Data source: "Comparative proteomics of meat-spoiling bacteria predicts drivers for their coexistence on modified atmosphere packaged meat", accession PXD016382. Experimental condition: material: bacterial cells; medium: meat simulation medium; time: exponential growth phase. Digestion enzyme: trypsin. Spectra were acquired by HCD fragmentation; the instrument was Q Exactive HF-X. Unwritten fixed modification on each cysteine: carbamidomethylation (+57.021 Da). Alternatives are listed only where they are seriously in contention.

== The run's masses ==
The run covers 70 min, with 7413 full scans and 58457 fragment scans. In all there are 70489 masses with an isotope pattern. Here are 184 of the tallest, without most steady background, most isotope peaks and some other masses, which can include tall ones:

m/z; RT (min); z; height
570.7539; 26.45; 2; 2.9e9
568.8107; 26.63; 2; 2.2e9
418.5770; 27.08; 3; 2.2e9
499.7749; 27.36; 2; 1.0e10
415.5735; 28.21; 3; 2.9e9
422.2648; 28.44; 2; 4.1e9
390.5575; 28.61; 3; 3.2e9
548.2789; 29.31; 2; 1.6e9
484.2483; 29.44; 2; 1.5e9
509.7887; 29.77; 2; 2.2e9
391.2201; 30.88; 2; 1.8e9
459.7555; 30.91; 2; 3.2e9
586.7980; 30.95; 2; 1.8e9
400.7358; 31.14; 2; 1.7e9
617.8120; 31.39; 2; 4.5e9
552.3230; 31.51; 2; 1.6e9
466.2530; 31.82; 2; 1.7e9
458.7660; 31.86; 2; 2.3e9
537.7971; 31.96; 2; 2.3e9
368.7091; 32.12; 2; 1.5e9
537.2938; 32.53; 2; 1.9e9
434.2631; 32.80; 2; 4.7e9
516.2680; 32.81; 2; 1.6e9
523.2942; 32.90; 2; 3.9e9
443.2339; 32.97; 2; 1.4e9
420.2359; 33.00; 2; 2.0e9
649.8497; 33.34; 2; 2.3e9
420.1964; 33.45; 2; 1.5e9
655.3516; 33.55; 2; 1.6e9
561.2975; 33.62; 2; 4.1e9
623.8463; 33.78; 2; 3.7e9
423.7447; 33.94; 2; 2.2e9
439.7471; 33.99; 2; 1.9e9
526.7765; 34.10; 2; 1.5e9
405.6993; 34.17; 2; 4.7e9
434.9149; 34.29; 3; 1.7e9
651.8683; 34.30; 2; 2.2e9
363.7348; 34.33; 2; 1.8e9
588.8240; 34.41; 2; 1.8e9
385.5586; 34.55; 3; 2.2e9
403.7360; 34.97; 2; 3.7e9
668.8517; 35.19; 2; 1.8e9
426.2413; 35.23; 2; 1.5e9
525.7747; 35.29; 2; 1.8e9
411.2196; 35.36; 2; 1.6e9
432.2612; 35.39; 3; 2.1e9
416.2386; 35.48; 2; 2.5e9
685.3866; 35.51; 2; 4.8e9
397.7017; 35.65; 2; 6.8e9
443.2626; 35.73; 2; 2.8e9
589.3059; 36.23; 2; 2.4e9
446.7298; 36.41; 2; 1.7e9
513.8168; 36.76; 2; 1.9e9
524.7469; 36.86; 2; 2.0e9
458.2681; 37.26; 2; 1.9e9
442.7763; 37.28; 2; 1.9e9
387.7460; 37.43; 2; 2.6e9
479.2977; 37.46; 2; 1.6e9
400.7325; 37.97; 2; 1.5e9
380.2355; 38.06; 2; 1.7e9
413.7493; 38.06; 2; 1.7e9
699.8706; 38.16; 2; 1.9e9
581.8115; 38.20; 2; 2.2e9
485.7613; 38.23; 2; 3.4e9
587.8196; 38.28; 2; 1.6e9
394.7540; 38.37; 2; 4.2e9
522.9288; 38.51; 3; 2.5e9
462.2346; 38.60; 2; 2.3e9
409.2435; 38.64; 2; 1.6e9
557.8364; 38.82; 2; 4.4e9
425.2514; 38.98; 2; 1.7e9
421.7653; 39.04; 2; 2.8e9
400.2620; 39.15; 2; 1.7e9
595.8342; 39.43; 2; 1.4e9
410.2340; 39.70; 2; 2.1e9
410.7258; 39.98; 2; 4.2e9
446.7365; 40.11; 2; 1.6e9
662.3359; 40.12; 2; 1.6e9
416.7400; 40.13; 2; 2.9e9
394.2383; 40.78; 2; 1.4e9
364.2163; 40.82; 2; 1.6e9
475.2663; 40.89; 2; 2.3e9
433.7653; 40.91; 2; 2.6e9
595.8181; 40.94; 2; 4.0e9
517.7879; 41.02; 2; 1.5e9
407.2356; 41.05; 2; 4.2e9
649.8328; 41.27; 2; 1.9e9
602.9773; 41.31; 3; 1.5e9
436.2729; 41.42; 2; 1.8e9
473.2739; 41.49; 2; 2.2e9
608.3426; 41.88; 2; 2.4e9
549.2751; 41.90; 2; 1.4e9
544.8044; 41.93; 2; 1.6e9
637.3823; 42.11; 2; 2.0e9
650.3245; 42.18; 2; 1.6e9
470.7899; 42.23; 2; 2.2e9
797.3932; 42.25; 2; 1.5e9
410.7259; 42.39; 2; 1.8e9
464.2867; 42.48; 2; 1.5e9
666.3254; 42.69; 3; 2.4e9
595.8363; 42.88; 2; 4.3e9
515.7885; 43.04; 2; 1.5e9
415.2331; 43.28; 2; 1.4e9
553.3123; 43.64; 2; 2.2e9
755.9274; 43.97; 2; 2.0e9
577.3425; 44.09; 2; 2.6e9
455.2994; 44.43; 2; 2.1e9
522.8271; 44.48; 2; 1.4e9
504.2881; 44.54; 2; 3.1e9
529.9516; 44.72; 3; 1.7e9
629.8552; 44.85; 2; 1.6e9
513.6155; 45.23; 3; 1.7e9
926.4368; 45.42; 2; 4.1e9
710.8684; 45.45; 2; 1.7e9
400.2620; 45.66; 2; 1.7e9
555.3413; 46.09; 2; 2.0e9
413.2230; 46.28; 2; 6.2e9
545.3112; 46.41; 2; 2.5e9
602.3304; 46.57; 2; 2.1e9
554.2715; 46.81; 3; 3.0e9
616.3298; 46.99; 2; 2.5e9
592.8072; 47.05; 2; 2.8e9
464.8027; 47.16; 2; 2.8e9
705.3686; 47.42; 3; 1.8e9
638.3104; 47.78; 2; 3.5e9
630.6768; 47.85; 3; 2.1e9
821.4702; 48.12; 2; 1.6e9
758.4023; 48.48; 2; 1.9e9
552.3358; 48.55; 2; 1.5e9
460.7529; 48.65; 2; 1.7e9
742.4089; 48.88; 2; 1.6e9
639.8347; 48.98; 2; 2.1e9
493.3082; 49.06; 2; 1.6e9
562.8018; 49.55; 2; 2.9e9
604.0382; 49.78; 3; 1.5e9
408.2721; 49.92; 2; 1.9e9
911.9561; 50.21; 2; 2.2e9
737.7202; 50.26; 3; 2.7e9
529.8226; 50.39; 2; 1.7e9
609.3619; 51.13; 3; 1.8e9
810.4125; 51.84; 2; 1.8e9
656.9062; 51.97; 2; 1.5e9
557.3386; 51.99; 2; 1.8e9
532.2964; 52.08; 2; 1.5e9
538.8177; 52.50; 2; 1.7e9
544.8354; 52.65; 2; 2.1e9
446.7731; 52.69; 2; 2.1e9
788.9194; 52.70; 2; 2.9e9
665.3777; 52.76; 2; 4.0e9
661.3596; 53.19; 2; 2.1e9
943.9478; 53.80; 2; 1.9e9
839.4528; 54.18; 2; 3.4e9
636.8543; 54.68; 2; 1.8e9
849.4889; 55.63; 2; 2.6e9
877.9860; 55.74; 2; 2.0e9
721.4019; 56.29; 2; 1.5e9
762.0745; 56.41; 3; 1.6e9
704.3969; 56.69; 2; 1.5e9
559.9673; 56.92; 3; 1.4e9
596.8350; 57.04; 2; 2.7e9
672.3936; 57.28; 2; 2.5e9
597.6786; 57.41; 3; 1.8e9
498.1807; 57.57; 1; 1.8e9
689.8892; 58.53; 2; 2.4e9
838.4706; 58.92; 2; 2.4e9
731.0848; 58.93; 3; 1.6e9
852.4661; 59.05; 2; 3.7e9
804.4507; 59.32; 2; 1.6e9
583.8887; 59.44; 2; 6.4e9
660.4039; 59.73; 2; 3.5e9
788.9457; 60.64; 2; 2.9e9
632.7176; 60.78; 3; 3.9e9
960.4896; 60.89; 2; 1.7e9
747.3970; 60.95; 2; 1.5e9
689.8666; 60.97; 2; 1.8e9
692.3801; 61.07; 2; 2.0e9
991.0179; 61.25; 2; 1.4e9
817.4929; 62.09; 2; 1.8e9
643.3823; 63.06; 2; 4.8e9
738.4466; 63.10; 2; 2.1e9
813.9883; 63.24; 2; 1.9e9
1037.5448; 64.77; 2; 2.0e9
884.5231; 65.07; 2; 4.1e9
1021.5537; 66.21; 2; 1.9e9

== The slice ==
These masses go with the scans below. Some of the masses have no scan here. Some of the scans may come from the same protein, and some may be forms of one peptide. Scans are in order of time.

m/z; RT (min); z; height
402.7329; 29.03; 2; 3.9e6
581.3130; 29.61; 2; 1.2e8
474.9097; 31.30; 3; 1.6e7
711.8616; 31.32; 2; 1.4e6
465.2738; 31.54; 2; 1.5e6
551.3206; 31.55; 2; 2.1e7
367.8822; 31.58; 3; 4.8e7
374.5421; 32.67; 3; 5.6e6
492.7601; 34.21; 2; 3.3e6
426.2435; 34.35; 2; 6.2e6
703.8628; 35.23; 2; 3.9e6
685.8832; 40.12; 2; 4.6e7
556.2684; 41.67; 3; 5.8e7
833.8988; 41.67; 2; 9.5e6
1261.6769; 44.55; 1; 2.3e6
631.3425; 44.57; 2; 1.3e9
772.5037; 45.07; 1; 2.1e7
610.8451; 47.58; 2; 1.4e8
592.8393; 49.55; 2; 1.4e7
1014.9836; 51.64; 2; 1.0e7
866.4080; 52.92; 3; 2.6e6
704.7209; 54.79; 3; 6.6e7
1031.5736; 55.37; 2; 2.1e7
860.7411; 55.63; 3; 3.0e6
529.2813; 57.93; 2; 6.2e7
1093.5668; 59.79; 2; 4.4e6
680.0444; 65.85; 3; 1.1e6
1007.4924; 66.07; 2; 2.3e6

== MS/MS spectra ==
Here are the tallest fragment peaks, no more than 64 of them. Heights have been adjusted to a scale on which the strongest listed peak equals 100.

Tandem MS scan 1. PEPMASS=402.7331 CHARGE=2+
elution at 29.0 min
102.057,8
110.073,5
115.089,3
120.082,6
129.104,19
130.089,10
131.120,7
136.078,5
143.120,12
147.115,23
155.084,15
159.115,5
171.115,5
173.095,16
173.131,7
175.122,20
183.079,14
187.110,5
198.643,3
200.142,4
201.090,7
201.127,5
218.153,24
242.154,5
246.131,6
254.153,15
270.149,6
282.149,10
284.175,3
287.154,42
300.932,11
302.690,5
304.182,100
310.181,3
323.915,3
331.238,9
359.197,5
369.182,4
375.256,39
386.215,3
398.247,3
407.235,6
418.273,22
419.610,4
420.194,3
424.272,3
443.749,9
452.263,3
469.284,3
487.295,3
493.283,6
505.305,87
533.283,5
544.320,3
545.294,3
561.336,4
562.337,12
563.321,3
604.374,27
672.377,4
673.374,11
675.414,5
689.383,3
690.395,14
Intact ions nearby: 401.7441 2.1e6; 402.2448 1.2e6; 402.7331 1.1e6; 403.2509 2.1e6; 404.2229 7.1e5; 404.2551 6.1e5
Likeliest peptide: EAVSSLAK
ID confidence: 99%
Peak assignments:
- 147.115: y(1)
- 218.153: y(2)
- 331.238: y(3)
- 418.273: y(4)
- 505.305: y(5)
- 604.374: y(6)
- 302.690: y(6)^2+
- 675.414: y(7)
- 201.090: b(2)
- 129.104: y(1)-18
- 130.089: y(1)-17
- 200.142: y(2)-18
- 201.127: y(2)-17
- 487.295: y(5)-18
- 183.079: b(2)-18
- 282.149: b(3)-18
- 369.182: b(4)-18
- 102.057: a(1)
- 173.095: a(2)
- 359.197: int(SSLA)

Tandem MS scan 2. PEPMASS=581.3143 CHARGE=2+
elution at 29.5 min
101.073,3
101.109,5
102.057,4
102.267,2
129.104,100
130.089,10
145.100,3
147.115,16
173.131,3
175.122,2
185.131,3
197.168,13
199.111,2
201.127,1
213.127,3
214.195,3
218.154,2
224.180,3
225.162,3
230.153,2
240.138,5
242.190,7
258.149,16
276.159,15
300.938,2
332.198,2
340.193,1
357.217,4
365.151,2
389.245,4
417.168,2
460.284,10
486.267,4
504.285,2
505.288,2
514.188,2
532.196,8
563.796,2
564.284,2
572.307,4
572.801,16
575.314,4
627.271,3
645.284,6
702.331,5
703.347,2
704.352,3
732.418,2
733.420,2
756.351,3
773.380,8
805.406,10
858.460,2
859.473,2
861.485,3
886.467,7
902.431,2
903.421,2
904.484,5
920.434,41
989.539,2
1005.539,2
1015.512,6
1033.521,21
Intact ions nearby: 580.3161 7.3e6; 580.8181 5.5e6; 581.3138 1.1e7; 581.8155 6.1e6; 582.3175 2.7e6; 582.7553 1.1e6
Likeliest peptide: KIDTEDAIEK
ID confidence: 99%
Peak assignments:
- 147.115: y(1)
- 276.159: y(2)
- 389.245: y(3)
- 460.284: y(4)
- 575.314: y(5)
- 704.352: y(6)
- 805.406: y(7)
- 920.434: y(8)
- 1033.521: y(9)
- 242.190: b(2)
- 357.217: b(3)
- 773.380: b(7)
- 886.467: b(8)
- 1015.512: b(9)
- 129.104: y(1)-18
- 130.089: y(1)-17
- 258.149: y(2)-18
- 902.431: y(8)-18
- 224.180: b(2)-18
- 225.162: b(2)-17
- 340.193: b(3)-17
- 756.351: b(7)-17
- 101.109: a(1)
- 214.195: a(2)
- 572.307: prec-18^2+
- 572.801: prec-17^2+
- 185.131: int(AI)
- 417.168: int(TEDA)
- 102.057: E immonium

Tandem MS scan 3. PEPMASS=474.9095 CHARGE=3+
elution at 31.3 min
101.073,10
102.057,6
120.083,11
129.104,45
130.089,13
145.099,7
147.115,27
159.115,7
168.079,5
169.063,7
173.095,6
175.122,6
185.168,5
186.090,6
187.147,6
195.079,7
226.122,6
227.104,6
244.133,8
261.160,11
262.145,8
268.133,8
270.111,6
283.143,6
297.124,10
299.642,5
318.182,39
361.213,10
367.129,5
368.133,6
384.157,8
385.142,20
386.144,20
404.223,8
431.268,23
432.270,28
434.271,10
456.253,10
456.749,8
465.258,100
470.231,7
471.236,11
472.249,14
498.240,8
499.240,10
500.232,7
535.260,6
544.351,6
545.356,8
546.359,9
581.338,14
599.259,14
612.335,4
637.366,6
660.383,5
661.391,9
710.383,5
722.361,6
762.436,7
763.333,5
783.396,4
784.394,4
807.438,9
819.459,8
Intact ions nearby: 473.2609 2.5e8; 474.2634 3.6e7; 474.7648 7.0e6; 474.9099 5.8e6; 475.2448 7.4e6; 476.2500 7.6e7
Likeliest peptide: QM[Oxidation]KPDPEFSTVK
ID confidence: 90%
Peak assignments:
- 147.115: y(1)
- 434.271: y(4)
- 581.338: y(5)
- 710.383: y(6)
- 807.438: y(7)
- 404.223: y(7)^2+
- 129.104: y(1)-18
- 130.089: y(1)-17
- 599.259: b(5)-17
- 299.642: b(5)-18^2+
- 101.073: a(1)
- 102.057: E immonium
- 120.083: F immonium

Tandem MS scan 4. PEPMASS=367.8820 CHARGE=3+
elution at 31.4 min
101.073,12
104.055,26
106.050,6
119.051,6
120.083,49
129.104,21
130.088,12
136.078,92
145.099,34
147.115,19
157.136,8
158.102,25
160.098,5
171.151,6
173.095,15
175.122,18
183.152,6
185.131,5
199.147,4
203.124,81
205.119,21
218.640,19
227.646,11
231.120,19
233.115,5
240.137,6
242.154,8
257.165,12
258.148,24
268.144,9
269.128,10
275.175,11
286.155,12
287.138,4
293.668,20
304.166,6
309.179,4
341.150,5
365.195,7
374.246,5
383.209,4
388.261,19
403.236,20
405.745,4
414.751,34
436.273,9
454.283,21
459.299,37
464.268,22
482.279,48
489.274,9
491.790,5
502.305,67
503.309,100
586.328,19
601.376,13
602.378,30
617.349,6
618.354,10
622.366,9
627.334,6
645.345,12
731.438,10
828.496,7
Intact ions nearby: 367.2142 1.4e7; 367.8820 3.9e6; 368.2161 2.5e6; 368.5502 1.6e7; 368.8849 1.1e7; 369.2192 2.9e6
Likeliest peptide: TATPLDKVEK
ID confidence: 90%
Peak assignments:
- 147.115: y(1)
- 618.354: y(5)
- 731.438: y(6)
- 828.496: y(7)
- 414.751: y(7)^2+
- 173.095: b(2)
- 129.104: y(1)-18
- 130.088: y(1)-17
- 258.148: y(2)-18
- 405.745: y(7)-18^2+
- 491.790: y(9)-18^2+
- 145.099: a(2)
Probable second peptide in the scan: ERPVYALQK/3 at m/z 368.55, with y(2) 275.175, b(2) 286.155, b(3) 383.209, y(3) 388.261, y(4) 459.299, b(4) 482.279, y(5) 622.366, b(5) 645.345

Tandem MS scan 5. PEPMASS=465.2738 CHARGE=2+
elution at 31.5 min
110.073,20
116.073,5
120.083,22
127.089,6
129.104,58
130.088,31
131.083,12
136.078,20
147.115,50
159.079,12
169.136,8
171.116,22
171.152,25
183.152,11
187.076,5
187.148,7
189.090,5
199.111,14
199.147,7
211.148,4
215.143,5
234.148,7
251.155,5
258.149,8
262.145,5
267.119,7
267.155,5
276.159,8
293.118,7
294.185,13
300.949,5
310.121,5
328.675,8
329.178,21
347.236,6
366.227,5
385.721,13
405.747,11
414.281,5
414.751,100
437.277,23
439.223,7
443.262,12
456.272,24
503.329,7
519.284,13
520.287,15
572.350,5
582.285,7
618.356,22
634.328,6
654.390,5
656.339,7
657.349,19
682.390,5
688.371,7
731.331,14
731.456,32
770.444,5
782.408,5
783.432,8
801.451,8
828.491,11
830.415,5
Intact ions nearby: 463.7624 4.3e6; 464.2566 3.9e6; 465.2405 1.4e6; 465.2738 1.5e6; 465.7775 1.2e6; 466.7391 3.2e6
Relative to scan 4, this peptide measures about 172.09 Da lighter. Shared peaks include that scan's y(1), y(5), y(7) and y(7)^2+.
Likeliest peptide: TPLDKVEK
ID confidence: 98%
Peak assignments:
- 147.115: y(1)
- 276.159: y(2)
- 503.329: y(4)
- 618.356: y(5)
- 366.227: y(6)^2+
- 828.491: y(7)
- 414.751: y(7)^2+
- 199.111: b(2)
- 654.390: b(6)
- 783.432: b(7)
- 129.104: y(1)-18
- 130.088: y(1)-17
- 258.149: y(2)-18
- 405.747: y(7)-18^2+
- 294.185: b(3)-18
- 171.116: a(2)
- 456.272: prec-18^2+
- 682.390: int(PLDKVE)

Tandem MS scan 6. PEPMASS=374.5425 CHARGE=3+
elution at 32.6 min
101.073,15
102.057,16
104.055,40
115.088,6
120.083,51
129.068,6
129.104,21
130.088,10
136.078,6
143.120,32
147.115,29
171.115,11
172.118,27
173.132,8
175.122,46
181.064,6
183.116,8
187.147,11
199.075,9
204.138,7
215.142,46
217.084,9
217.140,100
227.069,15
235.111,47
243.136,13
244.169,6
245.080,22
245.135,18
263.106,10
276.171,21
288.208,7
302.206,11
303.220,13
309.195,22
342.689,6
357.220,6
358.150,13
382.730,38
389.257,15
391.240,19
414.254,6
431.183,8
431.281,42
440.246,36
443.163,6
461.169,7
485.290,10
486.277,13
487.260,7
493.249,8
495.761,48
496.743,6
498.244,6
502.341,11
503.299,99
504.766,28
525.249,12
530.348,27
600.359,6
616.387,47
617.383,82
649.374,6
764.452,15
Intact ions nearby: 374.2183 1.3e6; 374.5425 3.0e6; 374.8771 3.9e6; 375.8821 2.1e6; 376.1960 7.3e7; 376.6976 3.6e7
Likeliest peptide: LEDFSVQKR
ID confidence: 99%
Peak assignments:
- 175.122: y(1)
- 303.220: y(2)
- 431.281: y(3)
- 530.348: y(4)
- 617.383: y(5)
- 309.195: y(5)^2+
- 764.452: y(6)
- 382.730: y(6)^2+
- 440.246: y(7)^2+
- 504.766: y(8)^2+
- 243.136: b(2)
- 414.254: y(3)-17
- 600.359: y(5)-17
- 495.761: y(8)-18^2+
- 215.142: a(2)
- 101.073: Q immonium
- 102.057: E immonium
- 120.083: F immonium

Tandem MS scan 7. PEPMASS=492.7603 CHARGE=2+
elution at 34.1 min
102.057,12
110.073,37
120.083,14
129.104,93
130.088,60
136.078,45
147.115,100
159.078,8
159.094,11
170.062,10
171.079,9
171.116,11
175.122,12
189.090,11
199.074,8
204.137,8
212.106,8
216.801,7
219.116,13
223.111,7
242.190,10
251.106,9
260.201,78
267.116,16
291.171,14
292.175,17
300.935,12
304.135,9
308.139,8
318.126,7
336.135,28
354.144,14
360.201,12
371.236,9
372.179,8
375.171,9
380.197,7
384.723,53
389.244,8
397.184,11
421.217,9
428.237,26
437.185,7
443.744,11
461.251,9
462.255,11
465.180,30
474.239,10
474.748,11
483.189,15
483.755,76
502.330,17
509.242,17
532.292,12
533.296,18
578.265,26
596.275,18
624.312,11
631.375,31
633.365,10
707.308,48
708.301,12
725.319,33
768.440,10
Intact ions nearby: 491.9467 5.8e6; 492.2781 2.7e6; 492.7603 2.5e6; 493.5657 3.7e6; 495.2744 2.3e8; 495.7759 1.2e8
Likeliest peptide: ESHELEIK
ID confidence: 99%
Peak assignments:
- 147.115: y(1)
- 260.201: y(2)
- 389.244: y(3)
- 502.330: y(4)
- 631.375: y(5)
- 768.440: y(6)
- 384.723: y(6)^2+
- 428.237: y(7)^2+
- 354.144: b(3)
- 483.189: b(4)
- 596.275: b(5)
- 725.319: b(6)
- 129.104: y(1)-18
- 130.088: y(1)-17
- 242.190: y(2)-18
- 371.236: y(3)-18
- 199.074: b(2)-18
- 336.135: b(3)-18
- 465.180: b(4)-18
- 578.265: b(5)-18
- 707.308: b(6)-18
- 102.057: a(1)
- 189.090: a(2)
- 483.755: prec-18^2+
- 372.179: int(ELE)
- 380.197: int(HEL)
- 509.242: int(HELE)
- 110.073: H immonium

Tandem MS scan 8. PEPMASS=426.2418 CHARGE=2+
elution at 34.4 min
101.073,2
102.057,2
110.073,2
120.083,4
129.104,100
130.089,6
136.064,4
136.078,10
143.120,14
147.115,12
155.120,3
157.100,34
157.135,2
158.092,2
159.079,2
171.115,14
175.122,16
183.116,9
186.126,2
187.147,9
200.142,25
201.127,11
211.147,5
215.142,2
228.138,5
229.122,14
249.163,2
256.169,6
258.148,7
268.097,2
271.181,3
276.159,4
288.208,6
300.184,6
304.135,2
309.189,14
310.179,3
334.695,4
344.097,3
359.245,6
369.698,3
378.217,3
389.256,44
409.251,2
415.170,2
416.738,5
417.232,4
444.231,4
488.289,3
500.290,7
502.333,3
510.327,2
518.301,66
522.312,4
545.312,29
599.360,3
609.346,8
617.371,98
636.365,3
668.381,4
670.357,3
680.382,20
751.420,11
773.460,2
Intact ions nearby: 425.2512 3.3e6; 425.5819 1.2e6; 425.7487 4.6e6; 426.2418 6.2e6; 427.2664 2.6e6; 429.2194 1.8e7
Likeliest peptide: ELSYAIR
ID confidence: 85%
Close rivals: other 15%
Peak assignments:
- 175.122: y(1)
- 288.208: y(2)
- 359.245: y(3)
- 522.312: y(4)
- 609.346: y(5)
- 158.092: y(1)-17
- 271.181: y(2)-17
- 102.057: a(1)
- 215.142: a(2)
- 417.232: prec-18^2+
- 136.078: Y immonium

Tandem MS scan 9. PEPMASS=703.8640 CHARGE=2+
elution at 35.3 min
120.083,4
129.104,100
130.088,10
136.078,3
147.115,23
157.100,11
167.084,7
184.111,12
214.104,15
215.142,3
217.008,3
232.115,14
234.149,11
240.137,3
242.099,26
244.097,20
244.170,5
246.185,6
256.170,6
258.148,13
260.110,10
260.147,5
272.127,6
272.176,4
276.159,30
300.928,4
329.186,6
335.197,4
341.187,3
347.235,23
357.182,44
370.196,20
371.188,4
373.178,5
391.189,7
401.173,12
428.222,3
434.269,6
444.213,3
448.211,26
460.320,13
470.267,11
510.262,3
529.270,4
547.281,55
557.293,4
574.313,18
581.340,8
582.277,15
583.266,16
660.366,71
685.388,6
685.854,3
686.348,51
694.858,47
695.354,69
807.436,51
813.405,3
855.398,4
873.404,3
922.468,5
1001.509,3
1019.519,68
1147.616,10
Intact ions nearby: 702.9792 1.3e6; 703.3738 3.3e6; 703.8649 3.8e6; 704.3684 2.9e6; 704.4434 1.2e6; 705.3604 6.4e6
Compared with scan 3, this peptide measures about 15.99 Da lighter. The peaks in common include that scan's y(1), y(4), y(5) and y(7).
Likeliest peptide: QMKPDPEFSTVK
ID confidence: 99%
Peak assignments:
- 147.115: y(1)
- 246.185: y(2)
- 347.235: y(3)
- 434.269: y(4)
- 581.340: y(5)
- 807.436: y(7)
- 922.468: y(8)
- 1019.519: y(9)
- 510.262: y(9)^2+
- 1147.616: y(10)
- 574.313: y(10)^2+
- 260.110: b(2)
- 129.104: y(1)-18
- 130.088: y(1)-17
- 1001.509: y(9)-18
- 242.099: b(2)-18
- 370.196: b(3)-18
- 582.277: b(5)-18
- 583.266: b(5)-17
- 232.115: a(2)
- 694.858: prec-18^2+
- 695.354: prec-17^2+
- 341.187: int(KPD)
- 120.083: F immonium

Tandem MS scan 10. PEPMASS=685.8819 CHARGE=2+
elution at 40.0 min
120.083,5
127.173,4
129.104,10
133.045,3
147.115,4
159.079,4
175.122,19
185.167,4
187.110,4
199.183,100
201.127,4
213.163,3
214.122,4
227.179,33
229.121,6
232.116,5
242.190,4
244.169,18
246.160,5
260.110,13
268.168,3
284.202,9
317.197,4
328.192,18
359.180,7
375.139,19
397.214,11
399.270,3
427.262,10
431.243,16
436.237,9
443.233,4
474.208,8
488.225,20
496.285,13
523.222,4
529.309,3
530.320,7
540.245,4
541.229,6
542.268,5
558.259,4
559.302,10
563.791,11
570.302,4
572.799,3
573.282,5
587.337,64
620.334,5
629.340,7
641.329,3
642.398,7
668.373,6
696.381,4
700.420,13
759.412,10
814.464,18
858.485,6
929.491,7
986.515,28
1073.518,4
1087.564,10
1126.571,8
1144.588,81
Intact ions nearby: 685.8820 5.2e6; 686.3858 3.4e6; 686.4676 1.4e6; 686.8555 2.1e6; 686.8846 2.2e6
Likeliest peptide: IIGTGDNIGVNAAR
ID confidence: 99%
Peak assignments:
- 175.122: y(1)
- 246.160: y(2)
- 317.197: y(3)
- 431.243: y(4)
- 587.337: y(6)
- 700.420: y(7)
- 814.464: y(8)
- 929.491: y(9)
- 986.515: y(10)
- 1087.564: y(11)
- 1144.588: y(12)
- 572.799: y(12)^2+
- 629.340: y(13)^2+
- 227.179: b(2)
- 284.202: b(3)
- 1126.571: y(12)-18
- 563.791: y(12)-18^2+
- 620.334: y(13)-18^2+
- 199.183: a(2)
- 159.079: int(GT)
- 214.122: int(VN)

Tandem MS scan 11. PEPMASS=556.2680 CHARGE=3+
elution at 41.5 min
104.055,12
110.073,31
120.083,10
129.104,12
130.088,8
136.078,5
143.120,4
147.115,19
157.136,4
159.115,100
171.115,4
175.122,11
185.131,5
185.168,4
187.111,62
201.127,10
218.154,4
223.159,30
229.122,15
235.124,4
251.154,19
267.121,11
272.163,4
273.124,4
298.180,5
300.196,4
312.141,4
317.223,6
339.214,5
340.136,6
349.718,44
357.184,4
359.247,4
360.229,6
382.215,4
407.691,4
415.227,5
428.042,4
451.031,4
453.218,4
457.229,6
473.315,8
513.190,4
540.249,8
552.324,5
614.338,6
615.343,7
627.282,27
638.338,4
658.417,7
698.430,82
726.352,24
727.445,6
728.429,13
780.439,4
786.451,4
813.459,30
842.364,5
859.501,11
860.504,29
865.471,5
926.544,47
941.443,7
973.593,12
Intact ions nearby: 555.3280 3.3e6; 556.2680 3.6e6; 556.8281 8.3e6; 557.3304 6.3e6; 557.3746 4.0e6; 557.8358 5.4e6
Likeliest peptide: GGMTPHNFVVSSYDR
ID confidence: 90%
Peak assignments:
- 175.122: y(1)
- 453.218: y(3)
- 540.249: y(4)
- 627.282: y(5)
- 726.352: y(6)
- 941.443: b(9)
- 273.124: y(2)-17
- 104.055: M immonium
- 110.073: H immonium
- 120.083: F immonium
- 136.078: Y immonium

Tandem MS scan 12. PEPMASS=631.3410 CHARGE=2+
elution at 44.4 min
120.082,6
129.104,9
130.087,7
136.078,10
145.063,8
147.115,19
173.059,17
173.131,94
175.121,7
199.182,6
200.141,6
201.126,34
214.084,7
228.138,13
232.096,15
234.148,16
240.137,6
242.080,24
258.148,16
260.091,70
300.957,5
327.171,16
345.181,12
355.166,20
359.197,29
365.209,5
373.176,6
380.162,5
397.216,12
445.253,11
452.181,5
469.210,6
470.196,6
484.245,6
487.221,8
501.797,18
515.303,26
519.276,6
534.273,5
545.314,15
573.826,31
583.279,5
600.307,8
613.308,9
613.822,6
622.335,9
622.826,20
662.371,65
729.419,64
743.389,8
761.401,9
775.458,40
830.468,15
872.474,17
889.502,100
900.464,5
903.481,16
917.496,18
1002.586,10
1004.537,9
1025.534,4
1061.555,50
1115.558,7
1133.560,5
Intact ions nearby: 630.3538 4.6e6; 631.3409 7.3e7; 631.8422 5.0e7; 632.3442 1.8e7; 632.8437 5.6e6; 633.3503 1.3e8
Likeliest peptide: DGSINLFRPDK
ID confidence: 99%
Peak assignments:
- 147.115: y(1)
- 359.197: y(3)
- 515.303: y(4)
- 662.371: y(5)
- 775.458: y(6)
- 889.502: y(7)
- 445.253: y(7)^2+
- 1002.586: y(8)
- 501.797: y(8)^2+
- 545.314: y(9)^2+
- 573.826: y(10)^2+
- 173.059: b(2)
- 260.091: b(3)
- 373.176: b(4)
- 487.221: b(5)
- 600.307: b(6)
- 903.481: b(8)
- 1115.558: b(10)
- 129.104: y(1)-18
- 130.087: y(1)-17
- 872.474: y(7)-17
- 242.080: b(3)-18
- 355.166: b(4)-18
- 469.210: b(5)-18
- 470.196: b(5)-17
- 583.279: b(6)-17
- 145.063: a(2)
- 232.096: a(3)
- 345.181: a(4)
- 622.335: prec-18^2+
- 622.826: prec-17^2+
- 173.131: int(SI-28)
- 200.141: int(IN-28)
- 201.126: int(SI)
- 228.138: int(IN)
- 240.137: int(GSI-18)
- 258.148: int(GSI)
- 120.082: F immonium

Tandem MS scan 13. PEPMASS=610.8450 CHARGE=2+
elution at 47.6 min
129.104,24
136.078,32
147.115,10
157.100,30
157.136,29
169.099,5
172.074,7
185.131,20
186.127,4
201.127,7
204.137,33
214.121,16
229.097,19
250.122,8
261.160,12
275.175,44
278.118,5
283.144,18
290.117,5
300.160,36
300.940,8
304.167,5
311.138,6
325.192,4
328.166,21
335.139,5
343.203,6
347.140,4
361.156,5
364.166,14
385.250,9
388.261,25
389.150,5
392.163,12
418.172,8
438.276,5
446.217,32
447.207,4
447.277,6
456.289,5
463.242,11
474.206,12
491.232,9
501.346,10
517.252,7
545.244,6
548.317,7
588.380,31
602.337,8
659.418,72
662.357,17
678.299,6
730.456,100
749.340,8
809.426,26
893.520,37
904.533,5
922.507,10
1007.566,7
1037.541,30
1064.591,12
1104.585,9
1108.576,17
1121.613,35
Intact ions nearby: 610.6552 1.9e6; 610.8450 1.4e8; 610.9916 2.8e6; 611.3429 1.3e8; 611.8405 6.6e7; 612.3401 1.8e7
Likeliest peptide: VGGNYAASLLAGK
ID confidence: 99%
Peak assignments:
- 147.115: y(1)
- 204.137: y(2)
- 275.175: y(3)
- 388.261: y(4)
- 501.346: y(5)
- 588.380: y(6)
- 659.418: y(7)
- 730.456: y(8)
- 893.520: y(9)
- 1007.566: y(10)
- 1064.591: y(11)
- 1121.613: y(12)
- 157.100: b(2)
- 214.121: b(3)
- 328.166: b(4)
- 491.232: b(5)
- 1104.585: y(12)-17
- 311.138: b(4)-17
- 474.206: b(5)-17
- 545.244: b(6)-17
- 129.104: a(2)
- 186.127: a(3)
- 157.136: int(LA-28)
- 172.074: int(GN)
- 185.131: int(LA)
- 201.127: int(SL)
- 229.097: int(GGN)
- 250.122: int(NY-28)
- 278.118: int(NY)
- 335.139: int(GNY)
- 343.203: int(AASL)
- 385.250: int(ASLL)
- 392.163: int(GGNY)
- 136.078: Y immonium

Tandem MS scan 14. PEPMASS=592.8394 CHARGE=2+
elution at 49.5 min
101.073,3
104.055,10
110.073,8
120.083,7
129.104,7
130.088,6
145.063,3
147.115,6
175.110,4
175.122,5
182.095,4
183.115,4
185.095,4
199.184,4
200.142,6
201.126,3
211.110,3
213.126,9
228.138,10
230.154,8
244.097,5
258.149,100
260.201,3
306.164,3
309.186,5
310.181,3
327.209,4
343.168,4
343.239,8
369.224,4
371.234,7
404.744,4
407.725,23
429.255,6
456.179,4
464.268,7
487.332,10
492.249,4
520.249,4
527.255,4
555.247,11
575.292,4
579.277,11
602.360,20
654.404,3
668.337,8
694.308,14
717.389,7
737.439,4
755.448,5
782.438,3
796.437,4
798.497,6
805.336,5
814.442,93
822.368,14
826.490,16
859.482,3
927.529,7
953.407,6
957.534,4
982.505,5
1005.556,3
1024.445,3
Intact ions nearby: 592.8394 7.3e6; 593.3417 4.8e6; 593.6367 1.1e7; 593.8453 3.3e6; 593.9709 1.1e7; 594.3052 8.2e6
Likeliest peptide: SGLLPDN[Deamidated]GAVIK
ID confidence: 99%
Peak assignments:
- 147.115: y(1)
- 260.201: y(2)
- 487.332: y(5)
- 602.360: y(6)
- 717.389: y(7)
- 814.442: y(8)
- 407.725: y(8)^2+
- 927.529: y(9)
- 464.268: y(9)^2+
- 145.063: b(2)
- 258.149: b(3)
- 371.234: b(4)
- 129.104: y(1)-18
- 130.088: y(1)-17
- 796.437: y(8)-18
- 230.154: a(3)
- 343.239: a(4)
- 228.138: int(GAV)
- 244.097: int(N[Deamidated]GA)
- 343.168: int(N[Deamidated]GAV)
- 456.179: int(PDN[Deamidated]GA)
- 555.247: int(PDN[Deamidated]GAV)

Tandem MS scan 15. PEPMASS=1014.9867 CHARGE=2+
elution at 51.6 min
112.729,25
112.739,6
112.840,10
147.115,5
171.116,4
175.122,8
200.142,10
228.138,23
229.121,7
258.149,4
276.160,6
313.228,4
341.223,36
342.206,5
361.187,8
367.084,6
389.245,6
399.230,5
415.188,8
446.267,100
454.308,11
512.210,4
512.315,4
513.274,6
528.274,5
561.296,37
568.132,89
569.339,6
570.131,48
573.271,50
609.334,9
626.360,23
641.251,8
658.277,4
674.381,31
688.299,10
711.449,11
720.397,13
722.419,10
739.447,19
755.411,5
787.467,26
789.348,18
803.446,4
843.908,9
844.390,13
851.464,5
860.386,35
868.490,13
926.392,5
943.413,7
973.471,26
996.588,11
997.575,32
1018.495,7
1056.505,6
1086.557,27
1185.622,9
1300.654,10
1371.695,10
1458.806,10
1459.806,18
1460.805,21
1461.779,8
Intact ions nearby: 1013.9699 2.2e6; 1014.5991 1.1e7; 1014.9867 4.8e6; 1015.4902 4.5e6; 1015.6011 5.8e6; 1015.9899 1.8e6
Likeliest peptide: LGEDNEADVLLATDPDADR
ID confidence: 99%
Peak assignments:
- 175.122: y(1)
- 361.187: y(3)
- 573.271: y(5)
- 688.299: y(6)
- 789.348: y(7)
- 860.386: y(8)
- 973.471: y(9)
- 1086.557: y(10)
- 1185.622: y(11)
- 1300.654: y(12)
- 1371.695: y(13)
- 171.116: b(2)
- 415.188: b(4)
- 658.277: b(6)
- 943.413: b(9)
- 1056.505: b(10)
- 512.210: b(5)-17
- 641.251: b(6)-17
- 926.392: b(9)-17
- 399.230: int(ADVL)

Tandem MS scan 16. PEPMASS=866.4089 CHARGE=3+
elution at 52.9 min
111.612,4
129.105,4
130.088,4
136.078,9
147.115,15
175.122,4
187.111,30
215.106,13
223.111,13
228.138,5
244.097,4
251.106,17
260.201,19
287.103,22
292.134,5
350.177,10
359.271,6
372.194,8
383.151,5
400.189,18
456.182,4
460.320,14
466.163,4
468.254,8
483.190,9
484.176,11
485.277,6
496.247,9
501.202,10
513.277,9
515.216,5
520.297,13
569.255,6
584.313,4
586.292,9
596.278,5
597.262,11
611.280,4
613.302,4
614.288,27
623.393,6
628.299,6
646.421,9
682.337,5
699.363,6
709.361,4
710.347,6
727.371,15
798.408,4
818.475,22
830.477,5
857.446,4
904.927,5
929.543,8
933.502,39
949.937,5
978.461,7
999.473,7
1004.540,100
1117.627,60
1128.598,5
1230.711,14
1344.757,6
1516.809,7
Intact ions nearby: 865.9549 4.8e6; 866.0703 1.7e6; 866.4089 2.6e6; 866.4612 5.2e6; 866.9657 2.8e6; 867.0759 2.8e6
Likeliest peptide: SYVYQFGYEESN[Deamidated]GYM[Oxidation]LKPFTR as its M+1 isotope
ID confidence: 50%
Close rivals: other 50%
Peak assignments:
- 175.122: y(1)
- 520.297: y(4)
- 1128.598: y(9)
- 904.927: y(15)^2+
- 978.461: y(16)^2+
- 251.106: b(2)
- 350.177: b(3)
- 223.111: a(2)
- 136.078: Y immonium

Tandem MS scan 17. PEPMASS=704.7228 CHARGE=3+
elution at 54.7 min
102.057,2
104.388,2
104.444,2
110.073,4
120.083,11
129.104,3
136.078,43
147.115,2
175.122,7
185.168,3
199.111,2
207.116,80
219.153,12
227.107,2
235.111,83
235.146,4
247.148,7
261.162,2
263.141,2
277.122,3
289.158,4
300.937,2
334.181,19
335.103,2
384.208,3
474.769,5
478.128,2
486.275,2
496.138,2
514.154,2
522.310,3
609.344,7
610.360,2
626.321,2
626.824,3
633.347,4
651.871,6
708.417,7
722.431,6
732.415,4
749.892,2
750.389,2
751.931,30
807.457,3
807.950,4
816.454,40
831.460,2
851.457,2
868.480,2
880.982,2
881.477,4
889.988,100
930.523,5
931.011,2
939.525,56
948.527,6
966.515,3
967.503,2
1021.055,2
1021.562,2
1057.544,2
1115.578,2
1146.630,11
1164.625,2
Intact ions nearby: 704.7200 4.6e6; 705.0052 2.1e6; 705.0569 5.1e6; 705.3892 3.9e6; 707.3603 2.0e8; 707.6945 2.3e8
Against scan 8, this peptide measures about 1260.68 Da heavier. The peaks in common include that scan's y(1), y(4) and y(5).
Likeliest peptide: AYVFESLRPTPELSYAIR
ID confidence: 99%
Peak assignments:
- 175.122: y(1)
- 522.310: y(4)
- 609.344: y(5)
- 722.431: y(6)
- 948.527: y(8)
- 474.769: y(8)^2+
- 1146.630: y(10)
- 651.871: y(11)^2+
- 708.417: y(12)^2+
- 751.931: y(13)^2+
- 816.454: y(14)^2+
- 889.988: y(15)^2+
- 939.525: y(16)^2+
- 1021.055: y(17)^2+
- 235.111: b(2)
- 334.181: b(3)
- 966.515: b(8)
- 1164.625: b(10)
- 930.523: y(8)-18
- 880.982: y(15)-18^2+
- 881.477: y(15)-17^2+
- 931.011: y(16)-17^2+
- 207.116: a(2)
- 199.111: int(PT)
- 219.153: int(VF-28)
- 227.107: int(PE)
- 235.146: int(YV-28)
- 247.148: int(VF)
- 263.141: int(YV)
- 277.122: int(FE)
- 486.275: int(ESLR)
- 102.057: E immonium
- 120.083: F immonium
- 136.078: Y immonium
- 1021.562: y(17)^2+ 13C

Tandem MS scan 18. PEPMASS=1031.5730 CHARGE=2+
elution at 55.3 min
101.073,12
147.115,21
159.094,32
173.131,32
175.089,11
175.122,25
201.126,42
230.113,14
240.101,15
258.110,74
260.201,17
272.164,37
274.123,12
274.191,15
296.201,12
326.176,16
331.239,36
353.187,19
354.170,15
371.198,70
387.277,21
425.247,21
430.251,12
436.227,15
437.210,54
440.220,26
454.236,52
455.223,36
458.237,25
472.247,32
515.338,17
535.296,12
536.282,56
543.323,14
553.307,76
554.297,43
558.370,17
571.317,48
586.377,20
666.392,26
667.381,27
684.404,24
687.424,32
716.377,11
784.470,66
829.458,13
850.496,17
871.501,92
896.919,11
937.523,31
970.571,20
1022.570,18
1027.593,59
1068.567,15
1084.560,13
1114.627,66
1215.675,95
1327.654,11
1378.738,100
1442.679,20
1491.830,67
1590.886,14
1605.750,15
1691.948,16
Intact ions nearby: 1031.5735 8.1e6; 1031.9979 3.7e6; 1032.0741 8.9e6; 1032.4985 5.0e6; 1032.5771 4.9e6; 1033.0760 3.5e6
Likeliest peptide: QEITVLYTSGVSPENIAIK
ID confidence: 99%
Peak assignments:
- 147.115: y(1)
- 260.201: y(2)
- 331.239: y(3)
- 558.370: y(5)
- 784.470: y(7)
- 871.501: y(8)
- 970.571: y(9)
- 1027.593: y(10)
- 1114.627: y(11)
- 1215.675: y(12)
- 1378.738: y(13)
- 1491.830: y(14)
- 1590.886: y(15)
- 1691.948: y(16)
- 258.110: b(2)
- 371.198: b(3)
- 472.247: b(4)
- 571.317: b(5)
- 684.404: b(6)
- 240.101: b(2)-18
- 353.187: b(3)-18
- 354.170: b(3)-17
- 454.236: b(4)-18
- 455.223: b(4)-17
- 553.307: b(5)-18
- 666.392: b(6)-18
- 667.381: b(6)-17
- 829.458: b(7)-18
- 101.073: a(1)
- 543.323: a(5)
- 1022.570: prec-18^2+
- 173.131: int(TV-28)
- 201.126: int(TV)

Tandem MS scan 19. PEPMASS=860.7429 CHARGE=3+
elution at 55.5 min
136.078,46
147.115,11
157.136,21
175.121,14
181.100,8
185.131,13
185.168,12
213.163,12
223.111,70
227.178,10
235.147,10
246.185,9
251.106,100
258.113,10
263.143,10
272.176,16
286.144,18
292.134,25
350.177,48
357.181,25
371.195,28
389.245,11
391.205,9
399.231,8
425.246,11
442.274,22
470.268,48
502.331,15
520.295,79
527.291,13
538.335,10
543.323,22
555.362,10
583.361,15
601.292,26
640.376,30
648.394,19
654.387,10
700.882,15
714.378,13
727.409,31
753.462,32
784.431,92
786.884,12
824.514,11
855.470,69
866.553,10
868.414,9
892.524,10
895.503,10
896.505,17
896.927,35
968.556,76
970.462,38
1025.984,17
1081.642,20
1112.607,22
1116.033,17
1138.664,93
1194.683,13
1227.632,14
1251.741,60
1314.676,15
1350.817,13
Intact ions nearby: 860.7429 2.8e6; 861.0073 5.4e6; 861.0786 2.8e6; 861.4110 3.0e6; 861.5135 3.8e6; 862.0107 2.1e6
Likeliest peptide: SYVYQFGYEESN[Deamidated]GYMLKPFTR
ID confidence: 99%
Peak assignments:
- 175.121: y(1)
- 520.295: y(4)
- 648.394: y(5)
- 892.524: y(7)
- 1112.607: y(9)
- 1227.632: y(10)
- 1314.676: y(11)
- 786.884: y(13)^2+
- 868.414: y(14)^2+
- 896.927: y(15)^2+
- 970.462: y(16)^2+
- 1116.033: y(18)^2+
- 251.106: b(2)
- 350.177: b(3)
- 1025.984: y(17)-17^2+
- 223.111: a(2)
- 391.205: int(VYQ)
- 136.078: Y immonium

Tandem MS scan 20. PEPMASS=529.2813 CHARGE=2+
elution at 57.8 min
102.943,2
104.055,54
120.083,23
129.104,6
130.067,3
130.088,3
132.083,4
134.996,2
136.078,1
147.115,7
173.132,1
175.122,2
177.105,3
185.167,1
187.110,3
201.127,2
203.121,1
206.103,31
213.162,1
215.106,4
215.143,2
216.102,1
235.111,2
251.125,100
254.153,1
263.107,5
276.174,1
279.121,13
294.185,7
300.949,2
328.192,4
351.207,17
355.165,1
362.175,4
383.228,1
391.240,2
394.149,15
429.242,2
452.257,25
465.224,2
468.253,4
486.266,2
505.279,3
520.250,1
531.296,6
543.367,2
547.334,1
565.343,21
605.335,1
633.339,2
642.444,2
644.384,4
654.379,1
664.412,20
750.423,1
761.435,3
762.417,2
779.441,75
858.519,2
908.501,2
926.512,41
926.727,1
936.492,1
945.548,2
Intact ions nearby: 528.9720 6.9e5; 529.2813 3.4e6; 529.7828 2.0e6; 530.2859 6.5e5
Likeliest peptide: MFDVLTGFK
ID confidence: 99%
Peak assignments:
- 147.115: y(1)
- 294.185: y(2)
- 351.207: y(3)
- 452.257: y(4)
- 565.343: y(5)
- 664.412: y(6)
- 779.441: y(7)
- 926.512: y(8)
- 279.121: b(2)
- 394.149: b(3)
- 129.104: y(1)-18
- 130.088: y(1)-17
- 276.174: y(2)-18
- 547.334: y(5)-18
- 761.435: y(7)-18
- 762.417: y(7)-17
- 908.501: y(8)-18
- 251.125: a(2)
- 185.167: int(VL-28)
- 187.110: int(DV-28)
- 213.162: int(VL)
- 215.106: int(DV)
- 215.143: int(LT)
- 235.111: int(FD-28)
- 263.107: int(FD)
- 328.192: int(DVL)
- 362.175: int(FDV)
- 429.242: int(DVLT)
- 104.055: M immonium
- 120.083: F immonium

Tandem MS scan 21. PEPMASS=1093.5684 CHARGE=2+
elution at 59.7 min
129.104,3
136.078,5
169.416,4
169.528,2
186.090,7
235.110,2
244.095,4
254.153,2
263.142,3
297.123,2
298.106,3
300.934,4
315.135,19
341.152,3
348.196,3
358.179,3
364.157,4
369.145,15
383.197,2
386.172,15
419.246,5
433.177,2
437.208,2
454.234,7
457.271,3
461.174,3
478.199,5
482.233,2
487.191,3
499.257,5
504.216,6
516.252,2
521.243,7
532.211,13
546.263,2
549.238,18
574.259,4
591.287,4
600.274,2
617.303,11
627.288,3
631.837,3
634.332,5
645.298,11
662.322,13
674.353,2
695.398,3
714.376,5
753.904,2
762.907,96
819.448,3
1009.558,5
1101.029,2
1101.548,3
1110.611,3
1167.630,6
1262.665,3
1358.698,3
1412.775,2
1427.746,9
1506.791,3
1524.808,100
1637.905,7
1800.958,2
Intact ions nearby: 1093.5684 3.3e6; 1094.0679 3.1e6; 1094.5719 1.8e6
Likeliest peptide: ANEAYLPPYGTGGSLYLRPF
ID confidence: 98%
Peak assignments:
- 263.142: y(2)
- 419.246: y(3)
- 695.398: y(5)
- 1009.558: y(9)
- 1110.611: y(10)
- 1167.630: y(11)
- 1427.746: y(13)
- 714.376: y(13)^2+
- 1524.808: y(14)
- 762.907: y(14)^2+
- 1637.905: y(15)
- 819.448: y(15)^2+
- 1800.958: y(16)
- 186.090: b(2)
- 315.135: b(3)
- 386.172: b(4)
- 549.238: b(5)
- 662.322: b(6)
- 1506.791: y(14)-18
- 753.904: y(14)-18^2+
- 297.123: b(3)-18
- 298.106: b(3)-17
- 369.145: b(4)-17
- 532.211: b(5)-17
- 645.298: b(6)-17
- 358.179: a(4)
- 521.243: a(5)
- 634.332: a(6)
- 235.110: int(AY)
- 244.095: int(NE)
- 348.196: int(AYL)
- 364.157: int(EAY)
- 478.199: int(NEAY)
- 516.252: int(PPYGT)
- 136.078: Y immonium

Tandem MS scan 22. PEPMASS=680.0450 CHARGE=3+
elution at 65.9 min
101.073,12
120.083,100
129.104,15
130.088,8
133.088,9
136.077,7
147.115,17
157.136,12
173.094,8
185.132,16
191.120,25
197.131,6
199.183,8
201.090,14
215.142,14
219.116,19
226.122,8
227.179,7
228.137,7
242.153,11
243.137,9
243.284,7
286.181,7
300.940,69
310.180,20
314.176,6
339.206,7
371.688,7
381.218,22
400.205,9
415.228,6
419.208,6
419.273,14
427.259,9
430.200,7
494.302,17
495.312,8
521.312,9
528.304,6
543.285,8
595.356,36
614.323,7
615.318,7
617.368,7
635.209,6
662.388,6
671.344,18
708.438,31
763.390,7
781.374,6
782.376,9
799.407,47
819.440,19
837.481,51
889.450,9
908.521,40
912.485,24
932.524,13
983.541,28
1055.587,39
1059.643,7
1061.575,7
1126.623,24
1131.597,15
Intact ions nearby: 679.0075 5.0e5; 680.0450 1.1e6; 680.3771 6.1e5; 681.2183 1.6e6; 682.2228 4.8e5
Likeliest peptide: DKDALQAGLAFAELTLAYK
ID confidence: 99%
Peak assignments:
- 147.115: y(1)
- 310.180: y(2)
- 381.218: y(3)
- 494.302: y(4)
- 595.356: y(5)
- 708.438: y(6)
- 837.481: y(7)
- 908.521: y(8)
- 1055.587: y(9)
- 528.304: y(9)^2+
- 1126.623: y(10)
- 430.200: b(4)
- 543.285: b(5)
- 671.344: b(6)
- 799.407: b(8)
- 400.205: b(8)^2+
- 912.485: b(9)
- 983.541: b(10)
- 129.104: y(1)-18
- 130.088: y(1)-17
- 226.122: b(2)-18
- 782.376: b(8)-17
- 157.136: int(AL-28)
- 173.094: int(AE-28)
- 185.132: int(AL)
- 191.120: int(AF-28)
- 197.131: int(LT-18)
- 201.090: int(AE)
- 215.142: int(LT)
- 219.116: int(AF)
- 242.153: int(LQ)
- 243.137: int(EL)
- 286.181: int(TLA)
- 314.176: int(AEL)
- 101.073: Q immonium
- 120.083: F immonium
- 136.077: Y immonium

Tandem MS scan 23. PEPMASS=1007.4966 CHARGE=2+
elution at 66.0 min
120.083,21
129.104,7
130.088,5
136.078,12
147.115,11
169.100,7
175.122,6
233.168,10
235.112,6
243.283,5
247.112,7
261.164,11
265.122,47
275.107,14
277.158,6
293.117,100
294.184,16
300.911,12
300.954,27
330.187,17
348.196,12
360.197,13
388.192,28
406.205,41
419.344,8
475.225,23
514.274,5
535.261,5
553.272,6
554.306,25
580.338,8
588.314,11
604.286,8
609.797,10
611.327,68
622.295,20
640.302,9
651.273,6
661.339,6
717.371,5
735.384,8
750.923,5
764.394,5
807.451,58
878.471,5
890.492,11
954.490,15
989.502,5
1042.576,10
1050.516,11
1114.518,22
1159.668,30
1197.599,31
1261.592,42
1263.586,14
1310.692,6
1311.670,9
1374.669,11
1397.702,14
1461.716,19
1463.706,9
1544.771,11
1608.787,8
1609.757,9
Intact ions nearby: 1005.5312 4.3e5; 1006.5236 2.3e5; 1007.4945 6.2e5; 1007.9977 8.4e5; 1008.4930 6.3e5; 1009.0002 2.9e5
Likeliest peptide: EYIFSIFCM[Oxidation]PVGPYFK
ID confidence: 99%
Peak assignments:
- 147.115: y(1)
- 294.184: y(2)
- 554.306: y(4)
- 611.327: y(5)
- 807.451: y(7)
- 954.490: y(8)
- 1114.518: y(9)
- 1261.592: y(10)
- 1374.669: y(11)
- 1461.716: y(12)
- 1608.787: y(13)
- 293.117: b(2)
- 406.205: b(3)
- 553.272: b(4)
- 640.302: b(5)
- 129.104: y(1)-18
- 130.088: y(1)-17
- 277.158: y(2)-17
- 890.492: y(8)-64
- 1050.516: y(9)-64
- 1197.599: y(10)-64
- 275.107: b(2)-18
- 388.192: b(3)-18
- 535.261: b(4)-18
- 622.295: b(5)-18
- 735.384: b(6)-18
- 265.122: a(2)
- 233.168: int(IF-28)
- 235.112: int(FS)
- 261.164: int(IF)
- 330.187: int(IFS-18)
- 348.196: int(IFS)
- 514.274: int(PVGPY)
- 661.339: int(PVGPYF)
- 120.083: F immonium
- 136.078: Y immonium

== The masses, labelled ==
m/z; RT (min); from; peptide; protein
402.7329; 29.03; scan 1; EAVSSLAK; Phosphoglucomutase (A0A1D2L4F6)
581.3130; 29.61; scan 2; KIDTEDAIEK; Phosphoglucomutase (A0A1D2L4F6)
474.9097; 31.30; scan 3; QM[Oxidation]KPDPEFSTVK; Phosphoglucomutase (A0A1D2L4F6)
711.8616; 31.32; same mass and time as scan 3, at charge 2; QM[Oxidation]KPDPEFSTVK; Phosphoglucomutase (A0A1D2L4F6)
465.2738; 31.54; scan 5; TPLDKVEK; Uncharacterized protein (A0A1D2LGU7)
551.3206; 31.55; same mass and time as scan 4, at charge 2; TATPLDKVEK; Uncharacterized protein (A0A1D2LGU7)
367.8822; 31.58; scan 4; TATPLDKVEK; Uncharacterized protein (A0A1D2LGU7)
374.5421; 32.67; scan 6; LEDFSVQKR; Phosphoglucomutase (A0A1D2L4F6)
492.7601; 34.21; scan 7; ESHELEIK; Phosphoglucomutase (A0A1D2L4F6)
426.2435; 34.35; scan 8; ELSYAIR; Phosphoglucomutase (A0A1D2L4F6)
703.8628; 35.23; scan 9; QMKPDPEFSTVK; Phosphoglucomutase (A0A1D2L4F6)
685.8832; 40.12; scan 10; IIGTGDNIGVNAAR; ilvE
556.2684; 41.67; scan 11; GGMTPHNFVVSSYDR; ilvE
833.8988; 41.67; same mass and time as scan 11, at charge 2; GGMTPHNFVVSSYDR; ilvE
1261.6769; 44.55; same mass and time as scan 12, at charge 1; DGSINLFRPDK; ilvE
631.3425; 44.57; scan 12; DGSINLFRPDK; ilvE
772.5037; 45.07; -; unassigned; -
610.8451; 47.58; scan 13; VGGNYAASLLAGK; ilvE
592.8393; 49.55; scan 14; SGLLPDN[Deamidated]GAVIK; Phosphoglucomutase (A0A1D2L4F6)
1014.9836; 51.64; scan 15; LGEDNEADVLLATDPDADR; Phosphoglucomutase (A0A1D2L4F6)
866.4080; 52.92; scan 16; SYVYQFGYEESN[Deamidated]GYM[Oxidation]LKPFTR as its M+1 isotope (uncertain); Phosphoglucomutase (A0A1D2L4F6), if the peptide is right
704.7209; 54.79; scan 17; AYVFESLRPTPELSYAIR; Phosphoglucomutase (A0A1D2L4F6)
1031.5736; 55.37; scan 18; QEITVLYTSGVSPENIAIK; Uncharacterized protein (A0A1D2LGU7)
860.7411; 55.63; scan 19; SYVYQFGYEESN[Deamidated]GYMLKPFTR; Phosphoglucomutase (A0A1D2L4F6)
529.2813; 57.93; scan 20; MFDVLTGFK; Phosphoglucomutase (A0A1D2L4F6)
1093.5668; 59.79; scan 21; ANEAYLPPYGTGGSLYLRPF; ilvE
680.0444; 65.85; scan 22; DKDALQAGLAFAELTLAYK; Phosphoglucomutase (A0A1D2L4F6)
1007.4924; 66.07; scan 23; EYIFSIFCM[Oxidation]PVGPYFK; ilvE

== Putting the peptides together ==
- Scans 1, 2, 3, 6, 7, 8, 9, 14, 15, 17, 19, 20 and 22: 12 peptides of Phosphoglucomutase (CNY62_01030, A0A1D2L4F6). These scans cover residues 116-133, 181-198, 266-277, 293-311, 346-357, 376-384, 398-437, 498-506 and 569-576 of its 576 residues. Scan 16 may belong here too.
- Scans 4, 5 and 18: 3 peptides of Uncharacterized protein (BTBSAS_100086, A0A1D2LGU7). These scans cover residues 83-111 of its 120 residues.
- Scans 10, 11, 12, 13, 21 and 23: 6 peptides of Branched-chain-amino-acid aminotransferase (ilvE, A0A1D2K8Z0). These scans cover residues 68-78, 110-174 and 185-197 of its 339 residues.